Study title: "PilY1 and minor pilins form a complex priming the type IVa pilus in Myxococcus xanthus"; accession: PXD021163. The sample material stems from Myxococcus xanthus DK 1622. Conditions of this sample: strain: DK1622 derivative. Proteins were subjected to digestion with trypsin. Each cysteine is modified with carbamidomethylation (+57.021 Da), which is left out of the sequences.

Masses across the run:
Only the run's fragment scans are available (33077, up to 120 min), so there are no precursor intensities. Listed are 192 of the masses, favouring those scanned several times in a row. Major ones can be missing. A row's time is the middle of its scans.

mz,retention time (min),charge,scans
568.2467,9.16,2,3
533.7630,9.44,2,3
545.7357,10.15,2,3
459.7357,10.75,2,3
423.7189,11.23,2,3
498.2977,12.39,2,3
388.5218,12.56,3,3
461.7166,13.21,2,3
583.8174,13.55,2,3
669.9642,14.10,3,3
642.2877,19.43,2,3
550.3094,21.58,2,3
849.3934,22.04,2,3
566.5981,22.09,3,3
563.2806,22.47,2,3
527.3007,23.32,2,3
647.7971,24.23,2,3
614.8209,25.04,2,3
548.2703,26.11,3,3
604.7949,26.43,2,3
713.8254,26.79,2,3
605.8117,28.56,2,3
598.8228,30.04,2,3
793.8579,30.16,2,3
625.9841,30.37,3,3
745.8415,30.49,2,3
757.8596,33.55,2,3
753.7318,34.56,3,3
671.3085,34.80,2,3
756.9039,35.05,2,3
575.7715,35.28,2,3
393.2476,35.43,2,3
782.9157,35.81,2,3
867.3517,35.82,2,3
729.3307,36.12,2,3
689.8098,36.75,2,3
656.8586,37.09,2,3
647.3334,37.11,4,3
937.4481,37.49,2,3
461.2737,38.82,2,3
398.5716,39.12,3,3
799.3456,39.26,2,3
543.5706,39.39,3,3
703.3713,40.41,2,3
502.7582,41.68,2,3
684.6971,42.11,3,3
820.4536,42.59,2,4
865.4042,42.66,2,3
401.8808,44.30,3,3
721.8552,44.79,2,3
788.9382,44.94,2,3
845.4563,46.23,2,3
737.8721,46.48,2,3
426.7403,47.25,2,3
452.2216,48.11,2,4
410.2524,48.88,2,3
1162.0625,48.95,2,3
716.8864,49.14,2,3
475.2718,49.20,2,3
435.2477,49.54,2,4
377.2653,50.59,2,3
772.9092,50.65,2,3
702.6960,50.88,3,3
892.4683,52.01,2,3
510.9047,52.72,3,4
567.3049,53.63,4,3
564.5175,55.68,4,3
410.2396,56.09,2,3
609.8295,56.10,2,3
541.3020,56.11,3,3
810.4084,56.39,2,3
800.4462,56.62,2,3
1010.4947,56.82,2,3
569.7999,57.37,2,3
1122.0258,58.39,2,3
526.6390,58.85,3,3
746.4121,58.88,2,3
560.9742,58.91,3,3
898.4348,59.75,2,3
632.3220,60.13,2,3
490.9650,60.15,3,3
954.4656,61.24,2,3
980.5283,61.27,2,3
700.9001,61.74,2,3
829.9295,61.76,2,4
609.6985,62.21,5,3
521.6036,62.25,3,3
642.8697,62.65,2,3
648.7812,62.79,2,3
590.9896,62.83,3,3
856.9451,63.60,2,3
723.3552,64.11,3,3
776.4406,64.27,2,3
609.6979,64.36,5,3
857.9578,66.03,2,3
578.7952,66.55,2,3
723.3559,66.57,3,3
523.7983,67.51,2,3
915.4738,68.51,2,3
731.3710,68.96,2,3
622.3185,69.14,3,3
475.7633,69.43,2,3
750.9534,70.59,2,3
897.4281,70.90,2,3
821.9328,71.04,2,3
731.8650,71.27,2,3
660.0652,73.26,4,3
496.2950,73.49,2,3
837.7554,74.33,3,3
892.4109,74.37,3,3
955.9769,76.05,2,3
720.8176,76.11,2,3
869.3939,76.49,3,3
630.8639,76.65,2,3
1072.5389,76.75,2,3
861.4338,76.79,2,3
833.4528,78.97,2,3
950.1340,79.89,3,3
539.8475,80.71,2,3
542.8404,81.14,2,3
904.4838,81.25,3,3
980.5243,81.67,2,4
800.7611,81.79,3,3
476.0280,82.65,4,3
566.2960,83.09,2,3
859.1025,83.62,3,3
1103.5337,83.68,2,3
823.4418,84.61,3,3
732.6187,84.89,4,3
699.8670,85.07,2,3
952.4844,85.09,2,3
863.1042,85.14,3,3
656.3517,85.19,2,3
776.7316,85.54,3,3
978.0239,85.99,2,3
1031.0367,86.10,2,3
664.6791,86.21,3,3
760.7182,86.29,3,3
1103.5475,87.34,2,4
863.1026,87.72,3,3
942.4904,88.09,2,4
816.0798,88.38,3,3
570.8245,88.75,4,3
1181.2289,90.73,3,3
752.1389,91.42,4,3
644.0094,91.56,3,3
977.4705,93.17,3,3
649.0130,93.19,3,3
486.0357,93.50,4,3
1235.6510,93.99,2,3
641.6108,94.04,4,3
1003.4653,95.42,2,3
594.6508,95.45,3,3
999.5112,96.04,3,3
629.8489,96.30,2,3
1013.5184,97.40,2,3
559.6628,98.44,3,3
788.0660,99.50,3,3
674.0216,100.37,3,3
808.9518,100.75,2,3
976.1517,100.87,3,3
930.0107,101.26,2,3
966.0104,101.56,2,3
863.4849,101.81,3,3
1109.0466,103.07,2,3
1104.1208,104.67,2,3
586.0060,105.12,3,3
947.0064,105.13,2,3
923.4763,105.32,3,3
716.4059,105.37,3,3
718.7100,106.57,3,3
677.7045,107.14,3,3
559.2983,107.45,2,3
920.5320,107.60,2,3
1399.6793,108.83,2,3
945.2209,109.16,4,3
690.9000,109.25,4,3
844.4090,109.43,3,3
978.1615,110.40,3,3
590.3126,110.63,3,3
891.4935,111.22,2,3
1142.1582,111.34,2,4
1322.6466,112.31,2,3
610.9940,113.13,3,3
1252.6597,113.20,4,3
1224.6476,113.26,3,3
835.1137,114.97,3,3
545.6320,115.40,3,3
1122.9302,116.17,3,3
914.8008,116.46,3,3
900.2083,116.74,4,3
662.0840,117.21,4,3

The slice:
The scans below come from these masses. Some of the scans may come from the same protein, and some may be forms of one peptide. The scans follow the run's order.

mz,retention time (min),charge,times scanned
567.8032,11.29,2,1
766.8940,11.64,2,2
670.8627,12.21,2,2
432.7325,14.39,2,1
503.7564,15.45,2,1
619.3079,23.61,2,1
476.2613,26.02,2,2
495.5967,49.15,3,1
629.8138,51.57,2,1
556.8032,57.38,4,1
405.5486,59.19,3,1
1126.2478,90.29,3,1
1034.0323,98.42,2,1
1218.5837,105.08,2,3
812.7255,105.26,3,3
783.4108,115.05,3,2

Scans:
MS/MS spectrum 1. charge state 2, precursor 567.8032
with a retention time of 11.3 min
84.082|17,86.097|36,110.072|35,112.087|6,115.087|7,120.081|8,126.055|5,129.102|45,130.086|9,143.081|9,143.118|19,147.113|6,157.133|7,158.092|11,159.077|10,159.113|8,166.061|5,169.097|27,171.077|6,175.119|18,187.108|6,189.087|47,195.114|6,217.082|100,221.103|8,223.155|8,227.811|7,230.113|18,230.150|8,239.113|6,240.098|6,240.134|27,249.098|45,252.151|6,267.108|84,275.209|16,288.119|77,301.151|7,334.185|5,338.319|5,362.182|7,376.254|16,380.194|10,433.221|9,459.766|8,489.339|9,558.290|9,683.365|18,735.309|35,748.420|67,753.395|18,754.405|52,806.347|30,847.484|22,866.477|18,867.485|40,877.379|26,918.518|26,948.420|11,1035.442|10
Assignment: SEAVGSDITKK (confidence 0.99)
Annotation:
K-NH3 immonium	84.082
L/I immonium	86.097
y1-H2O	129.102
y1-NH3	130.086
y1	147.113
a2	189.087
b2	217.082
y2	275.209
b3	288.119
y3	376.254
y9++	459.766
y4	489.339
y7	748.420
y8	847.484
y9	918.518
Likely interfering peptide: VSAAAGDCEVR, charge 2, m/z 567.76; its peaks: y1 175.119, b2 187.108, y6 735.309, y7 806.347, y8 877.379, y9 948.420

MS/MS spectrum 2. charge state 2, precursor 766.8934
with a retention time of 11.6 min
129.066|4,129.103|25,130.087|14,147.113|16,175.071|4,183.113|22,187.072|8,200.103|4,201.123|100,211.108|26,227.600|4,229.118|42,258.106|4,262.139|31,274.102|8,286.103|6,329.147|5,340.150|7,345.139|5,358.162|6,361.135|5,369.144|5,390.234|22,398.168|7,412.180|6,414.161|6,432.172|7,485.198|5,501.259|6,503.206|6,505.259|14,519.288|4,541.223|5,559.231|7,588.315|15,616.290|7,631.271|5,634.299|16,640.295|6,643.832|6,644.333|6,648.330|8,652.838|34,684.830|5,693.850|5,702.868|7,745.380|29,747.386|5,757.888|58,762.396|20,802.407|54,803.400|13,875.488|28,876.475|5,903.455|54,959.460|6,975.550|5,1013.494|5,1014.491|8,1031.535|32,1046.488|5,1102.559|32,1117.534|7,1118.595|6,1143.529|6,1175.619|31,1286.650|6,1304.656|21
Assignment: EVEGSGVIKEDKDK (confidence 0.99)
Annotation:
y1-H2O	129.103
y1-NH3	130.087
y1	147.113
EG internal	187.072
a2	201.123
b2-H2O	211.108
b2	229.118
y2	262.139
EGS internal	274.102
b3-H2O	340.150
b3	358.162
y3	390.234
y4	505.259
b6-H2O	541.223
b6	559.231
y11++	588.315
y5-H2O	616.290
y5	634.299
b7-H2O	640.295
y12-H2O++	643.832
y12-NH3++	644.333
y12++	652.838
b13-H2O++	684.830
b13++	693.850
y6-NH3	745.380
p-H2O++	757.888
y6	762.396
y7	875.488
y10	1118.595
y11	1175.619
y12-H2O	1286.650
y12	1304.656
Likely interfering peptide: SSEGAAQTGPQGTVSR, charge 2, m/z 766.87; its peaks: b2 175.071, b4 361.135, b5 432.172, b6 503.206, y5 519.288, b7 631.271

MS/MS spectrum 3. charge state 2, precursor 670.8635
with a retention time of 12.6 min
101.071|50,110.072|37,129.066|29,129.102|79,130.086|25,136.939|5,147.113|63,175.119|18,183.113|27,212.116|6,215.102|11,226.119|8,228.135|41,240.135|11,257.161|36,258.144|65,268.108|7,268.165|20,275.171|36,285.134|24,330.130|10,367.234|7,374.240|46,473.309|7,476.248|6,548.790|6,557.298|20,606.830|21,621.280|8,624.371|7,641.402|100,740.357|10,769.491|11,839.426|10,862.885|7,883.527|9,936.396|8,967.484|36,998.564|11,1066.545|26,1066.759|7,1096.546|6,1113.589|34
Assignment: GAVDDNKPAVVQK (confidence 0.99)
Annotation:
a2	101.071
b2	129.066
y1-H2O	129.102
y1-NH3	130.086
y1	147.113
VD internal	215.102
b3	228.135
y2-H2O	257.161
y2-NH3	258.144
PAV internal	268.165
y2	275.171
VDD internal	330.130
PAVV internal	367.234
y3	374.240
y4	473.309
y10-NH3++	548.790
y10++	557.298
y11++	606.830
y6-NH3	624.371
y6	641.402
y7	769.491
y8	883.527
b10	967.484
y9	998.564
b11	1066.545
y10	1113.589

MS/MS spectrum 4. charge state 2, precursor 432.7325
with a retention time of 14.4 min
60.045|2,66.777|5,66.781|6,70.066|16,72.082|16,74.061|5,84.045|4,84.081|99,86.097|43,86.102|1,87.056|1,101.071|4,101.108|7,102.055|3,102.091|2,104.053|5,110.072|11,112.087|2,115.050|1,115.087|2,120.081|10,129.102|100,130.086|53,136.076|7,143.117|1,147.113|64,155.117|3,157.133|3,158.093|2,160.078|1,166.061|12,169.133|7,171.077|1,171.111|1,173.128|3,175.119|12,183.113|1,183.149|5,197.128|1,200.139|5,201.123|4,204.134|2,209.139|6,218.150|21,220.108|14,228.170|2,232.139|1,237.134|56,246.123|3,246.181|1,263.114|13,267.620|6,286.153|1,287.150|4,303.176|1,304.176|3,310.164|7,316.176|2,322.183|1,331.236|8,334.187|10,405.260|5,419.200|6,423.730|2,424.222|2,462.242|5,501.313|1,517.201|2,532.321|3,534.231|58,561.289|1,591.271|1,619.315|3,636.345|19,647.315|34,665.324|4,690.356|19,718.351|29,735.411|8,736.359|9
Assignment: FRDDLAK (confidence 0.99)
Annotation:
K-NH3 immonium	84.081
L/I immonium	86.097
K immonium	101.108
R-NH3 immonium	112.087
F immonium	120.081
y1-H2O	129.102
y1-NH3	130.086
y1	147.113
y2-H2O	200.139
y2-NH3	201.123
y2	218.150
b4++	267.620
b2-NH3	287.150
b2	304.176
y3	331.236
b3	419.200
p-H2O++	423.730
p-NH3++	424.222
b4-NH3	517.201
b4	534.231
y5	561.289
b5	647.315
a6	690.356
b6	718.351

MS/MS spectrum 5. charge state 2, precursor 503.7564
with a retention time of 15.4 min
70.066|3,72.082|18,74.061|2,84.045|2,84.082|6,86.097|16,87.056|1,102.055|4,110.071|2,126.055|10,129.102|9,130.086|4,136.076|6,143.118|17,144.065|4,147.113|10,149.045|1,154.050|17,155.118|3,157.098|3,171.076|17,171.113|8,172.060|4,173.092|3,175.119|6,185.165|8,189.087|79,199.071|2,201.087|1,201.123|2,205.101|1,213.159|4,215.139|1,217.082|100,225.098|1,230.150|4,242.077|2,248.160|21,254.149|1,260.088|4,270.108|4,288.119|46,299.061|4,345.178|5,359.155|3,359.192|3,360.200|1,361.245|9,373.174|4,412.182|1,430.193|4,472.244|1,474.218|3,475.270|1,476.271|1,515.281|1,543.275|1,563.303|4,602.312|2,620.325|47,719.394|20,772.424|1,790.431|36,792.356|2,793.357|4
Relative to scan 1, this peptide measures about 128.09 Da lighter. Shared peaks include that scan's b2, b3 and y1. Moved by the same mass: that scan's y3 to 248.160 (y2 here), y4 to 361.245 (y3 here), y7 to 620.325 (y6 here), y8 to 719.394 (y7 here), y9 to 790.431 (y8 here).
Assignment: SEAVGSDITK (confidence 0.99)
Annotation:
V immonium	72.082
T immonium	74.061
E-H2O immonium	84.045
K-NH3 immonium	84.082
L/I immonium	86.097
E immonium	102.055
y1-H2O	129.102
y1-NH3	130.086
AV-CO internal	143.118
y1	147.113
VG internal	157.098
AV internal	171.113
EA-CO internal	173.092
a2	189.087
b2-H2O	199.071
EA internal	201.087
IT internal	215.139
b2	217.082
y2-H2O	230.150
GSD-H2O internal	242.077
y2	248.160
GSD internal	260.088
b3-H2O	270.108
b3	288.119
VGSD internal	359.155
y7++	360.200
y3	361.245
GSDI internal	373.174
y4	476.271
y5	563.303
y6-H2O	602.312
y6	620.325
y7	719.394
y8-H2O	772.424
y8	790.431

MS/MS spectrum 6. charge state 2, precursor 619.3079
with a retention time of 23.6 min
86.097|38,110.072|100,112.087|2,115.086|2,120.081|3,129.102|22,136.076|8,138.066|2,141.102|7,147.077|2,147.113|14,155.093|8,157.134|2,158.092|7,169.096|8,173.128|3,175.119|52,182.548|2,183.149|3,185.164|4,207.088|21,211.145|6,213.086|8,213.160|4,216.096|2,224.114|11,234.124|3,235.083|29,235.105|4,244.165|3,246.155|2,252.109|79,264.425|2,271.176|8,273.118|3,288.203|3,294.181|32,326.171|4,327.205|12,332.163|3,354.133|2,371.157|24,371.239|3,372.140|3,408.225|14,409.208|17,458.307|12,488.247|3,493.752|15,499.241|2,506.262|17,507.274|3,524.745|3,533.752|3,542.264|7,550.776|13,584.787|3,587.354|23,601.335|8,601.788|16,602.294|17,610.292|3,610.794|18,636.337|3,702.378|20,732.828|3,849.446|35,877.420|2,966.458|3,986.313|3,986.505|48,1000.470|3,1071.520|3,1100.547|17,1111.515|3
Assignment: HNHFDEAVLR (confidence 0.99)
Annotation:
L/I immonium	86.097
H immonium	110.072
R-NH3 immonium	112.087
F immonium	120.081
y1-NH3	158.092
y1	175.119
VL-CO internal	185.164
VL internal	213.160
a2	224.114
b2-NH3	235.083
b2	252.109
y2-NH3	271.176
y2	288.203
y5++	294.181
b3-H2O	371.157
b3-NH3	372.140
y4	458.307
y8++	493.752
y9-NH3++	542.264
y9++	550.776
y5	587.354
p-NH3++	610.794
y6	702.378
y7	849.446
y8	986.505
y9	1100.547

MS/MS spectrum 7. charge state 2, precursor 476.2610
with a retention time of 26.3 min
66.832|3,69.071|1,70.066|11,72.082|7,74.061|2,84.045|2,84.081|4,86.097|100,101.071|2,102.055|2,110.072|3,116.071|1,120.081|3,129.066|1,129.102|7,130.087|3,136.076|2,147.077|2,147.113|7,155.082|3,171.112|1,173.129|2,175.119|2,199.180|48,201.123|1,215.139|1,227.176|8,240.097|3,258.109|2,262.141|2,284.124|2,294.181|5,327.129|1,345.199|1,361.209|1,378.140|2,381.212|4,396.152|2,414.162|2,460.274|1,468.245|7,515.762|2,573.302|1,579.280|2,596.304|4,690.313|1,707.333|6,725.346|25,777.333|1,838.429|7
Assignment: LIEQSSFK (confidence 0.99)
Annotation:
E-H2O immonium	84.045
K-NH3 immonium	84.081
L/I immonium	86.097
Q immonium	101.071
E immonium	102.055
F immonium	120.081
y1-H2O	129.102
y1-NH3	130.087
y1	147.113
a2	199.180
b2	227.176
EQ-H2O internal	240.097
EQ internal	258.109
y2	294.181
y3	381.212
y4	468.245
y5-NH3	579.280
y5	596.304
y6-H2O	707.333
y6	725.346
y7	838.429

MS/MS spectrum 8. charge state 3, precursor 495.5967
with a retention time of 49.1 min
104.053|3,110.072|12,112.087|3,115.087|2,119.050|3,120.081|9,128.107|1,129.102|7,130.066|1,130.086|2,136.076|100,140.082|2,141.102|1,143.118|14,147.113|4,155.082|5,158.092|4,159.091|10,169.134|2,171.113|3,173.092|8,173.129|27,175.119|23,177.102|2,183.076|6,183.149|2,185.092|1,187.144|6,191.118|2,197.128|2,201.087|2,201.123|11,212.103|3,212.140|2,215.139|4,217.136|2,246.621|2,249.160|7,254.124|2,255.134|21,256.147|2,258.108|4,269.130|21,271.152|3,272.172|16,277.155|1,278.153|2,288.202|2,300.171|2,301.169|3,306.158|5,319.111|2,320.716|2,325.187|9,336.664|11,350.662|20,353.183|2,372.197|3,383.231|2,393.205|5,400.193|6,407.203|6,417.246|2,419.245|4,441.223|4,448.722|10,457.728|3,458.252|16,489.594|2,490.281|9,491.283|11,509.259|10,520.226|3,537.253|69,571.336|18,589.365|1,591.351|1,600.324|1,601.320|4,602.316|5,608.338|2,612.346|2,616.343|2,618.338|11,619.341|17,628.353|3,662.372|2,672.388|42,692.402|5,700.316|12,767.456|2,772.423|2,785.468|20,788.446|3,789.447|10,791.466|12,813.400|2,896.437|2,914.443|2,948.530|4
Assignment: NREHYLTLWPR (confidence 0.99)
Annotation:
H immonium	110.072
R-NH3 immonium	112.087
Y immonium	136.076
y1-NH3	158.092
W immonium	159.091
y1	175.119
LT-CO internal	187.144
LT-H2O internal	197.128
LT internal	215.139
YL-CO internal	249.160
b2-NH3	254.124
b4++	269.130
b2	271.152
y2	272.172
YL internal	277.155
LW internal	300.171
b5++	350.662
a3	372.197
b3	400.193
b6++	407.203
y3-NH3	441.223
b7-H2O++	448.722
b7++	457.728
y3	458.252
p-H2O+++	489.594
YLTL internal	491.283
a4	509.259
b4-NH3	520.226
b4	537.253
y4	571.336
y5	672.388
b5	700.316
y6-H2O	767.456
y6	785.468
b6	813.400
b7-H2O	896.437
b7	914.443
y7	948.530

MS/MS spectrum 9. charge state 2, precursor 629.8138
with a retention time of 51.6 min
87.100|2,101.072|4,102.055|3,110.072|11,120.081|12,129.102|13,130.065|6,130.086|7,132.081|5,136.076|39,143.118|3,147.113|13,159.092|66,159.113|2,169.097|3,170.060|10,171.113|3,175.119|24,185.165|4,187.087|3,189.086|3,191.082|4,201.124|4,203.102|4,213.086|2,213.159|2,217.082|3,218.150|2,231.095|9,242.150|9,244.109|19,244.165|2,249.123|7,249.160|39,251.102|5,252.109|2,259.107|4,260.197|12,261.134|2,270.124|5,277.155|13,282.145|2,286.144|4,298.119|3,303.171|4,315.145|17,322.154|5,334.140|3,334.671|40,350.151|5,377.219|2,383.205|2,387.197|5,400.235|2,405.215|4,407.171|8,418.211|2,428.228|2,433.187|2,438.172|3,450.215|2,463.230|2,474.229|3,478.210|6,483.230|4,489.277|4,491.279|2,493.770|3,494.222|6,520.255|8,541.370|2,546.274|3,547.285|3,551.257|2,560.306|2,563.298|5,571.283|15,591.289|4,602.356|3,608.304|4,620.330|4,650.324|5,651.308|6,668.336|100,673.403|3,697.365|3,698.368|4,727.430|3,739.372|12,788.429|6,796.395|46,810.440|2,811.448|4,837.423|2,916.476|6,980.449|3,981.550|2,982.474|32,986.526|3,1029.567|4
Assignment: LYWGAPPSPDR (confidence 0.99)
Annotation:
Y immonium	136.076
W immonium	159.092
AP internal	169.097
y1	175.119
PD internal	213.086
WG internal	244.109
a2	249.160
b2	277.155
PPS internal	282.145
y5++	286.144
WGA internal	315.145
YW-CO internal	322.154
y6++	334.671
YW internal	350.151
y3	387.197
YWG internal	407.171
b3	463.230
y4	474.229
YWGA internal	478.210
y9-NH3++	483.230
PPSPD internal	494.222
b4	520.255
a5	563.298
y5	571.283
b5	591.289
y6-H2O	650.324
y6-NH3	651.308
y6	668.336
y7	739.372
y8	796.395
y9	982.474

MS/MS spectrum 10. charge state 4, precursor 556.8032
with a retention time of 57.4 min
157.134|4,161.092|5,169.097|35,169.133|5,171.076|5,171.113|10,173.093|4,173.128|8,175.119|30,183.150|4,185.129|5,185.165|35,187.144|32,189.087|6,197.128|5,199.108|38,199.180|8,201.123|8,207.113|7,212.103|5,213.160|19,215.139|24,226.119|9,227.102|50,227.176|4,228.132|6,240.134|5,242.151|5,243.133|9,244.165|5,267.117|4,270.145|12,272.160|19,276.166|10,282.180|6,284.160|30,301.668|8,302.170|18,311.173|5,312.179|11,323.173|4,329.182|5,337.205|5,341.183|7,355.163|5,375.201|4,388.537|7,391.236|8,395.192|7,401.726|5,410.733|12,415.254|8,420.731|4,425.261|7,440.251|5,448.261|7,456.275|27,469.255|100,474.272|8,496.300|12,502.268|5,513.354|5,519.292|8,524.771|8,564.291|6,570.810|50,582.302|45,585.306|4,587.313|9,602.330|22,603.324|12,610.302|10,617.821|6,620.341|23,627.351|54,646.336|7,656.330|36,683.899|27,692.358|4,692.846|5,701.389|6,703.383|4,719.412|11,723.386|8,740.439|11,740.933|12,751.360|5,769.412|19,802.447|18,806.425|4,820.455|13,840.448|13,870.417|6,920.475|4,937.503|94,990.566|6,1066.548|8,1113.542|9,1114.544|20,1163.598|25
Assignment: KYVQTVTLGAPEPAICALHR (confidence 0.99)
Annotation:
AI-CO internal	157.134
AP internal	169.097
LG internal	171.113
TV-CO internal	173.128
y1	175.119
AI internal	185.129
TL-CO internal	187.144
TL-H2O internal	197.128
PE-CO internal	199.108
TV internal	201.123
TL internal	215.139
GAP internal	226.119
PE internal	227.102
LGA internal	242.151
TLG internal	272.160
PAI internal	282.180
TVT-H2O internal	284.160
b5-H2O++	301.668
TVT internal	302.170
VQT-H2O internal	311.173
y2	312.179
VQT internal	329.182
GAPE internal	355.163
y10+++	388.537
b3	391.236
APEP internal	395.192
b7-H2O++	401.726
b7++	410.733
TVTL internal	415.254
y7++	420.731
y3	425.261
y8++	469.255
y4	496.300
b4-NH3	502.268
b4	519.292
y9-H2O++	524.771
y10++	582.302
b5-H2O	602.330
y11++	617.821
b5	620.341
y12++	646.336
y5	656.330
b6	719.412
y6	769.412
b7-H2O	802.447
b7	820.455
y7	840.448
y8-NH3	920.475
y8	937.503
b9	990.566
y9	1066.548
y10	1163.598

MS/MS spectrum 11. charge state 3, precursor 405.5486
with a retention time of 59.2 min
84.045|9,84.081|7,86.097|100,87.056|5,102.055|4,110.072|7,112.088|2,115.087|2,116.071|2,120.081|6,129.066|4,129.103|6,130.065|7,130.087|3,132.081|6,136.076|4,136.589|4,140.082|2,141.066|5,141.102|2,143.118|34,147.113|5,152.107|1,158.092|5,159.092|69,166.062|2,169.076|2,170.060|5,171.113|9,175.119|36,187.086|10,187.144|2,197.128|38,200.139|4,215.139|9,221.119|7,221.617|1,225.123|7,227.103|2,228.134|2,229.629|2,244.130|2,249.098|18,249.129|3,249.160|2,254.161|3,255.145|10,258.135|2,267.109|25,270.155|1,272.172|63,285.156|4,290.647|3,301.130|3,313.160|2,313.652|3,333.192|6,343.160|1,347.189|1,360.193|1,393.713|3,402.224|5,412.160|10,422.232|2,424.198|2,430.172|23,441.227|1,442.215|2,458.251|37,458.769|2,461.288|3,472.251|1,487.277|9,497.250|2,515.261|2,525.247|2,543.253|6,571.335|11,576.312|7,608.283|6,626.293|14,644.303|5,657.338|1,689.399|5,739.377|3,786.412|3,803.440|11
Against scan 8, this peptide measures about 270.14 Da lighter. Shared peaks include that scan's y1, y2, y3 and y4. Shifted by that mass: scan 8's b4 to 267.109 (b2 here), b5 to 430.172 (b3 here), b6 to 543.253 (b4 here), b7 to 644.303 (b5 here).
Assignment: EHYLTLWPR (confidence 0.99)
Annotation:
E-H2O immonium	84.045
L/I immonium	86.097
a1	102.055
H immonium	110.072
R-NH3 immonium	112.088
Y immonium	136.076
y2++	136.589
y1-NH3	158.092
W immonium	159.092
y1	175.119
LT-CO internal	187.144
LT-H2O internal	197.128
LT internal	215.139
y3-NH3++	221.119
y3++	229.629
b2-H2O	249.098
y2-H2O	254.161
y2-NH3	255.145
b2	267.109
y2	272.172
HY internal	301.130
b5-H2O++	313.652
b3-H2O	412.160
b3	430.172
y3-NH3	441.227
y3	458.251
a4	515.261
b4-H2O	525.247
b4	543.253
y4	571.335
b5-H2O	626.293
b5	644.303
b6-H2O	739.377
Likely interfering peptide: ELGLNLDKWK, charge 3, m/z 405.90; its peaks: y1 147.113, y2 333.192, y3 461.288, y4 576.312, y5 689.399, y6 803.440

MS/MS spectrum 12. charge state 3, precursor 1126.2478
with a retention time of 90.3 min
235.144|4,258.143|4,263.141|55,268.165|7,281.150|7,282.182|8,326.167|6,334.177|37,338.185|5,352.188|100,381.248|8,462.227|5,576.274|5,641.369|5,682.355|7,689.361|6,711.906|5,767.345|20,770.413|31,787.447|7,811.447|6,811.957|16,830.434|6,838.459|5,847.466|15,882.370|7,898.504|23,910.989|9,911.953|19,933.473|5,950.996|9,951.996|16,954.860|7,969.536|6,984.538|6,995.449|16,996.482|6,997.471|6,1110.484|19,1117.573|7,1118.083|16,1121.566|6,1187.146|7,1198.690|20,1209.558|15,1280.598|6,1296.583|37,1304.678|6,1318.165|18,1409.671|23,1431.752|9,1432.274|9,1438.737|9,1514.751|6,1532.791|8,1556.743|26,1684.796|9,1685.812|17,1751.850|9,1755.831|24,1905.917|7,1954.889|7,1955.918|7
Assignment: RVQGSLEKPALATAAQAQFLSVDLDWNEYR (confidence 0.99)
Annotation:
GSL internal	258.143
PAL internal	282.182
y2	338.185
b6	641.369
b14++	711.906
y5	767.345
b7	770.413
b16++	811.447
b17-NH3++	838.459
y6	882.370
b8	898.504
b18++	910.989
b19++	984.538
y7	995.449
y8	1110.484
y9	1209.558
y10	1296.583
y11	1409.671
y12	1556.743
y13	1684.796
y13 isotope	1685.812
y14	1755.831

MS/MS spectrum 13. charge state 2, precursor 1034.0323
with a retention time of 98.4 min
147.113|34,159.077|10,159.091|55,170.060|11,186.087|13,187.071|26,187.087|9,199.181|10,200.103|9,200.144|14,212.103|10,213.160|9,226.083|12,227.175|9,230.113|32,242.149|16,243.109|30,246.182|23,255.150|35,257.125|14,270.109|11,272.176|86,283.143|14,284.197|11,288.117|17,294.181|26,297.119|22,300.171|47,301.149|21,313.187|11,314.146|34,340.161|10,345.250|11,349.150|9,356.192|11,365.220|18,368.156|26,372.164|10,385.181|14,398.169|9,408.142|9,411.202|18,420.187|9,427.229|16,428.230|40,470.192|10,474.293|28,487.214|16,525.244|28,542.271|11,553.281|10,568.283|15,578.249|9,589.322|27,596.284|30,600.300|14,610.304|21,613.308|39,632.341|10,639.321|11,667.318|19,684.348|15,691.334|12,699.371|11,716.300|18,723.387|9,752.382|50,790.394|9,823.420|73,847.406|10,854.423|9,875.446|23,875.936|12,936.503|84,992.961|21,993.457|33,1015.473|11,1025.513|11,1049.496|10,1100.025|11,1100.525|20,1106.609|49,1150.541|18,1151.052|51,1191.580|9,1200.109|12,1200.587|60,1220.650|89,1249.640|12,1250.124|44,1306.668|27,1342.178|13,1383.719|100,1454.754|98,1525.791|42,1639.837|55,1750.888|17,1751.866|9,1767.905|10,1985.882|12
Assignment: WLQNAAYNAVLAYDEVVK (confidence 0.99)
Annotation:
y1	147.113
W immonium	159.091
NA internal	186.087
VL internal	213.160
LQ internal	242.149
QN internal	243.109
y2	246.182
NAA internal	257.125
a2	272.176
AVL internal	284.197
b2	300.171
QNA internal	314.146
y3	345.250
AYN internal	349.150
LQN internal	356.192
QNAA internal	385.181
YDE internal	408.142
b3-NH3	411.202
NAAY internal	420.187
LQNA internal	427.229
b3	428.230
y4	474.293
b4-NH3	525.244
b4	542.271
y5	589.322
b5-NH3	596.284
b5	613.308
b6-NH3	667.318
b6	684.348
y6	752.382
y7	823.420
b7	847.406
y16-H2O++	875.446
y16-NH3++	875.936
y8	936.503
b9-NH3	1015.473
p-NH3++	1025.513
y10	1106.609
y11	1220.650
y12	1383.719
y13	1454.754
y14	1525.791
y15	1639.837
y16	1767.905
Likely interfering peptide: GETQALVVTTLGTSDDEQRLEMLGGMAFK, charge 3, m/z 1033.17; its peaks: b2 187.071, b3 288.117, y2 294.181, y3 365.220, b5 487.214, y5 553.281, b6 600.300, y6 610.304, b7 699.371, y7 723.387, y8 854.423

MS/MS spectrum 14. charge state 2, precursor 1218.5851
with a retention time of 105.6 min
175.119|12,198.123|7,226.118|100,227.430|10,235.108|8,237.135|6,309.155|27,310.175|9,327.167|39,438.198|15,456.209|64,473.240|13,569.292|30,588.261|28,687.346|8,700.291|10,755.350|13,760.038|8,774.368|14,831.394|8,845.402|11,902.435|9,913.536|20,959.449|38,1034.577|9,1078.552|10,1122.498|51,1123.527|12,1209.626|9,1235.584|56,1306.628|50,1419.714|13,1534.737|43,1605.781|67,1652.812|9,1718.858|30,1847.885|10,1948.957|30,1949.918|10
Assignment: DFPQTEIADLALYNASVDYYK (confidence 0.99)
Annotation:
PQ-CO internal	198.123
PQ internal	226.118
a2	235.108
PQT-H2O internal	309.155
y2	310.175
PQT internal	327.167
y3-NH3	456.209
y3	473.240
PQTEI internal	569.292
y4	588.261
y5	687.346
b6-H2O	700.291
y6	774.368
b7	831.394
y7	845.402
b8	902.435
y8	959.449
y9	1122.498
y10	1235.584
y11	1306.628
y12	1419.714
y13	1534.737
y14	1605.781
y15	1718.858
y16	1847.885
y17	1948.957

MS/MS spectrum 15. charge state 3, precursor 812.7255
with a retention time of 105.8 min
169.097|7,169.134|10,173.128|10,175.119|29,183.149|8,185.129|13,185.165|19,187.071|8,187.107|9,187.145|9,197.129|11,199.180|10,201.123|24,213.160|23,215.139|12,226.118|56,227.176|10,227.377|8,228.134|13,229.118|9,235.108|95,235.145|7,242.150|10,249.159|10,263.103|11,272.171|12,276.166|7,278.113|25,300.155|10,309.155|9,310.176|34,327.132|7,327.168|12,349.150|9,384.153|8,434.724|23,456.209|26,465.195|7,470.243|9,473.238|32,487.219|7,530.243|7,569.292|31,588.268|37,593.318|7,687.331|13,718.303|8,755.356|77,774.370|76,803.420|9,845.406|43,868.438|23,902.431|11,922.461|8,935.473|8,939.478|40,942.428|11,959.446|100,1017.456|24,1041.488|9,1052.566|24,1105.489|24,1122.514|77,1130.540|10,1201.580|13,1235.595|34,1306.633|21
The same neutral mass as scan 14, in a different charge state and at about the same time. Recurring here: scan 14's y4, y5, y6, y7, y8, y9, y10 and y11.
Assignment: DFPQTEIADLALYNASVDYYK (confidence 0.99)
Annotation:
SV-H2O internal	169.097
IA internal	185.129
AD internal	187.071
SV internal	187.107
DL-CO internal	201.123
PQ internal	226.118
DL internal	229.118
a2	235.108
b2	263.103
YN internal	278.113
IAD internal	300.155
PQT-H2O internal	309.155
y2	310.176
YY internal	327.132
PQT internal	327.168
YNA internal	349.150
y3-NH3	456.209
SVDY internal	465.195
y3	473.238
PQTEI internal	569.292
y4	588.268
y5	687.331
b6	718.303
y6	774.370
y7	845.406
b8	902.431
y8-NH3	942.428
y8	959.446
b9	1017.456
y9-NH3	1105.489
y9	1122.514
b10	1130.540
b11	1201.580
y10	1235.595
y11	1306.633

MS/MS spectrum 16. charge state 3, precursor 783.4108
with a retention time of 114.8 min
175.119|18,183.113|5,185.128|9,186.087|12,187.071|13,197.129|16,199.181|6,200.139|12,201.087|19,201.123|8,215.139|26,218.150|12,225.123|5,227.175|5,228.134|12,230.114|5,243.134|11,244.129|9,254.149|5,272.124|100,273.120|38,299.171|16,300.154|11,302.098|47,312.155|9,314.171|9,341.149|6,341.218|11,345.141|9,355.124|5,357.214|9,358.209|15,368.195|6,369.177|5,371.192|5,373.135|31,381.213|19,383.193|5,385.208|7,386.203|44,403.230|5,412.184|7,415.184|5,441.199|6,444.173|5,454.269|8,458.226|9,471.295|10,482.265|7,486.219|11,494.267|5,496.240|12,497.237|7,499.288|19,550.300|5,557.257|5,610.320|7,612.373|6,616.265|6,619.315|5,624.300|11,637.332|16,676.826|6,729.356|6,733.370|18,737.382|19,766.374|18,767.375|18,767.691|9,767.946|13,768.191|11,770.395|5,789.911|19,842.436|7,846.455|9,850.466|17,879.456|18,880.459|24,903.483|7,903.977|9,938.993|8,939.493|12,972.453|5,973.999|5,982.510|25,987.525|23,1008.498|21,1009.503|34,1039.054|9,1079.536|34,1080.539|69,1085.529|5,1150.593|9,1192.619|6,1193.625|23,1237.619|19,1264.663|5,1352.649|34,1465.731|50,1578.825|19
Assignment: AAEISANLILDSYHLLQDYAK (confidence 0.99)
Annotation:
y2-H2O	200.139
y2-NH3	201.123
y2	218.150
a3	244.129
b3	272.124
SAN internal	273.120
ANL internal	299.171
AEI internal	314.171
NLI internal	341.218
a4	357.214
y3	381.213
b4	385.208
ISAN internal	386.203
y8++	494.267
y4	496.240
y10++	619.315
y5	624.300
y11++	676.826
y12++	733.370
y6	737.382
y13++	789.911
y14++	846.455
y7	850.466
y15++	903.483
y15++ isotope	903.977
y16++	938.993
y16++ isotope	939.493
y17-NH3++	973.999
y17++	982.510
y8	987.525
y18++	1039.054
y9	1150.593
y10	1237.619
y11	1352.649
y12	1465.731
y13	1578.825
Likely interfering peptide: ADDALAELESFLDR, charge 2, m/z 782.88; its peaks: y1 175.119, b2 187.071, b3 302.098, b4 373.135, y3 403.230, b5 486.219, y4 550.300, b6 557.257, y5 637.332, y6 766.374, y7 879.456, y8 1008.498, y9 1079.536, y10 1192.619

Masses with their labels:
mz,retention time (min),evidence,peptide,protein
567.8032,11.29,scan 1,SEAVGSDITKK,Tetratricopeptide repeat protein (Q1D2U5)
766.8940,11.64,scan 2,EVEGSGVIKEDKDK,Tetratricopeptide repeat protein (Q1D2U5)
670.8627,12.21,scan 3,GAVDDNKPAVVQK,Tetratricopeptide repeat protein (Q1D2U5)
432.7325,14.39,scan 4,FRDDLAK,Tetratricopeptide repeat protein (Q1D2U5)
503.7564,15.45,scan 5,SEAVGSDITK,Tetratricopeptide repeat protein (Q1D2U5)
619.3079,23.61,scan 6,HNHFDEAVLR,Tetratricopeptide repeat protein (Q1D2U5)
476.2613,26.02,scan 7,LIEQSSFK,Tetratricopeptide repeat protein (Q1D2U5)
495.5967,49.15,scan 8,NREHYLTLWPR,Tetratricopeptide repeat protein (Q1D2U5)
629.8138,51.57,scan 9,LYWGAPPSPDR,Tetratricopeptide repeat protein (Q1D2U5)
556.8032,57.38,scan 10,KYVQTVTLGAPEPAICALHR,Tetratricopeptide repeat protein (Q1D2U5)
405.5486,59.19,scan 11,EHYLTLWPR,Tetratricopeptide repeat protein (Q1D2U5)
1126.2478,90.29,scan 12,RVQGSLEKPALATAAQAQFLSVDLDWNEYR,Tetratricopeptide repeat protein (Q1D2U5)
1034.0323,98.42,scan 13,WLQNAAYNAVLAYDEVVK,Tetratricopeptide repeat protein (Q1D2U5)
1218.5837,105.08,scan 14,DFPQTEIADLALYNASVDYYK,Tetratricopeptide repeat protein (Q1D2U5)
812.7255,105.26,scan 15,DFPQTEIADLALYNASVDYYK,Tetratricopeptide repeat protein (Q1D2U5)
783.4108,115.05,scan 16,AAEISANLILDSYHLLQDYAK,Tetratricopeptide repeat protein (Q1D2U5)

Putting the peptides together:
- Scans 1, 2, 3, 4, 5, 6, 7, 8, 9, 10, 11, 12, 13, 14, 15 and 16: 15 peptides of Tetratricopeptide repeat protein (MXAN_4870, Q1D2U5). These scans cover residues 436-449, 556-573, 583-593, 634-643, 662-682, 701-715, 739-759, 835-847, 876-886, 965-994, 998-1008 and 1026-1045 of its 1218 residues.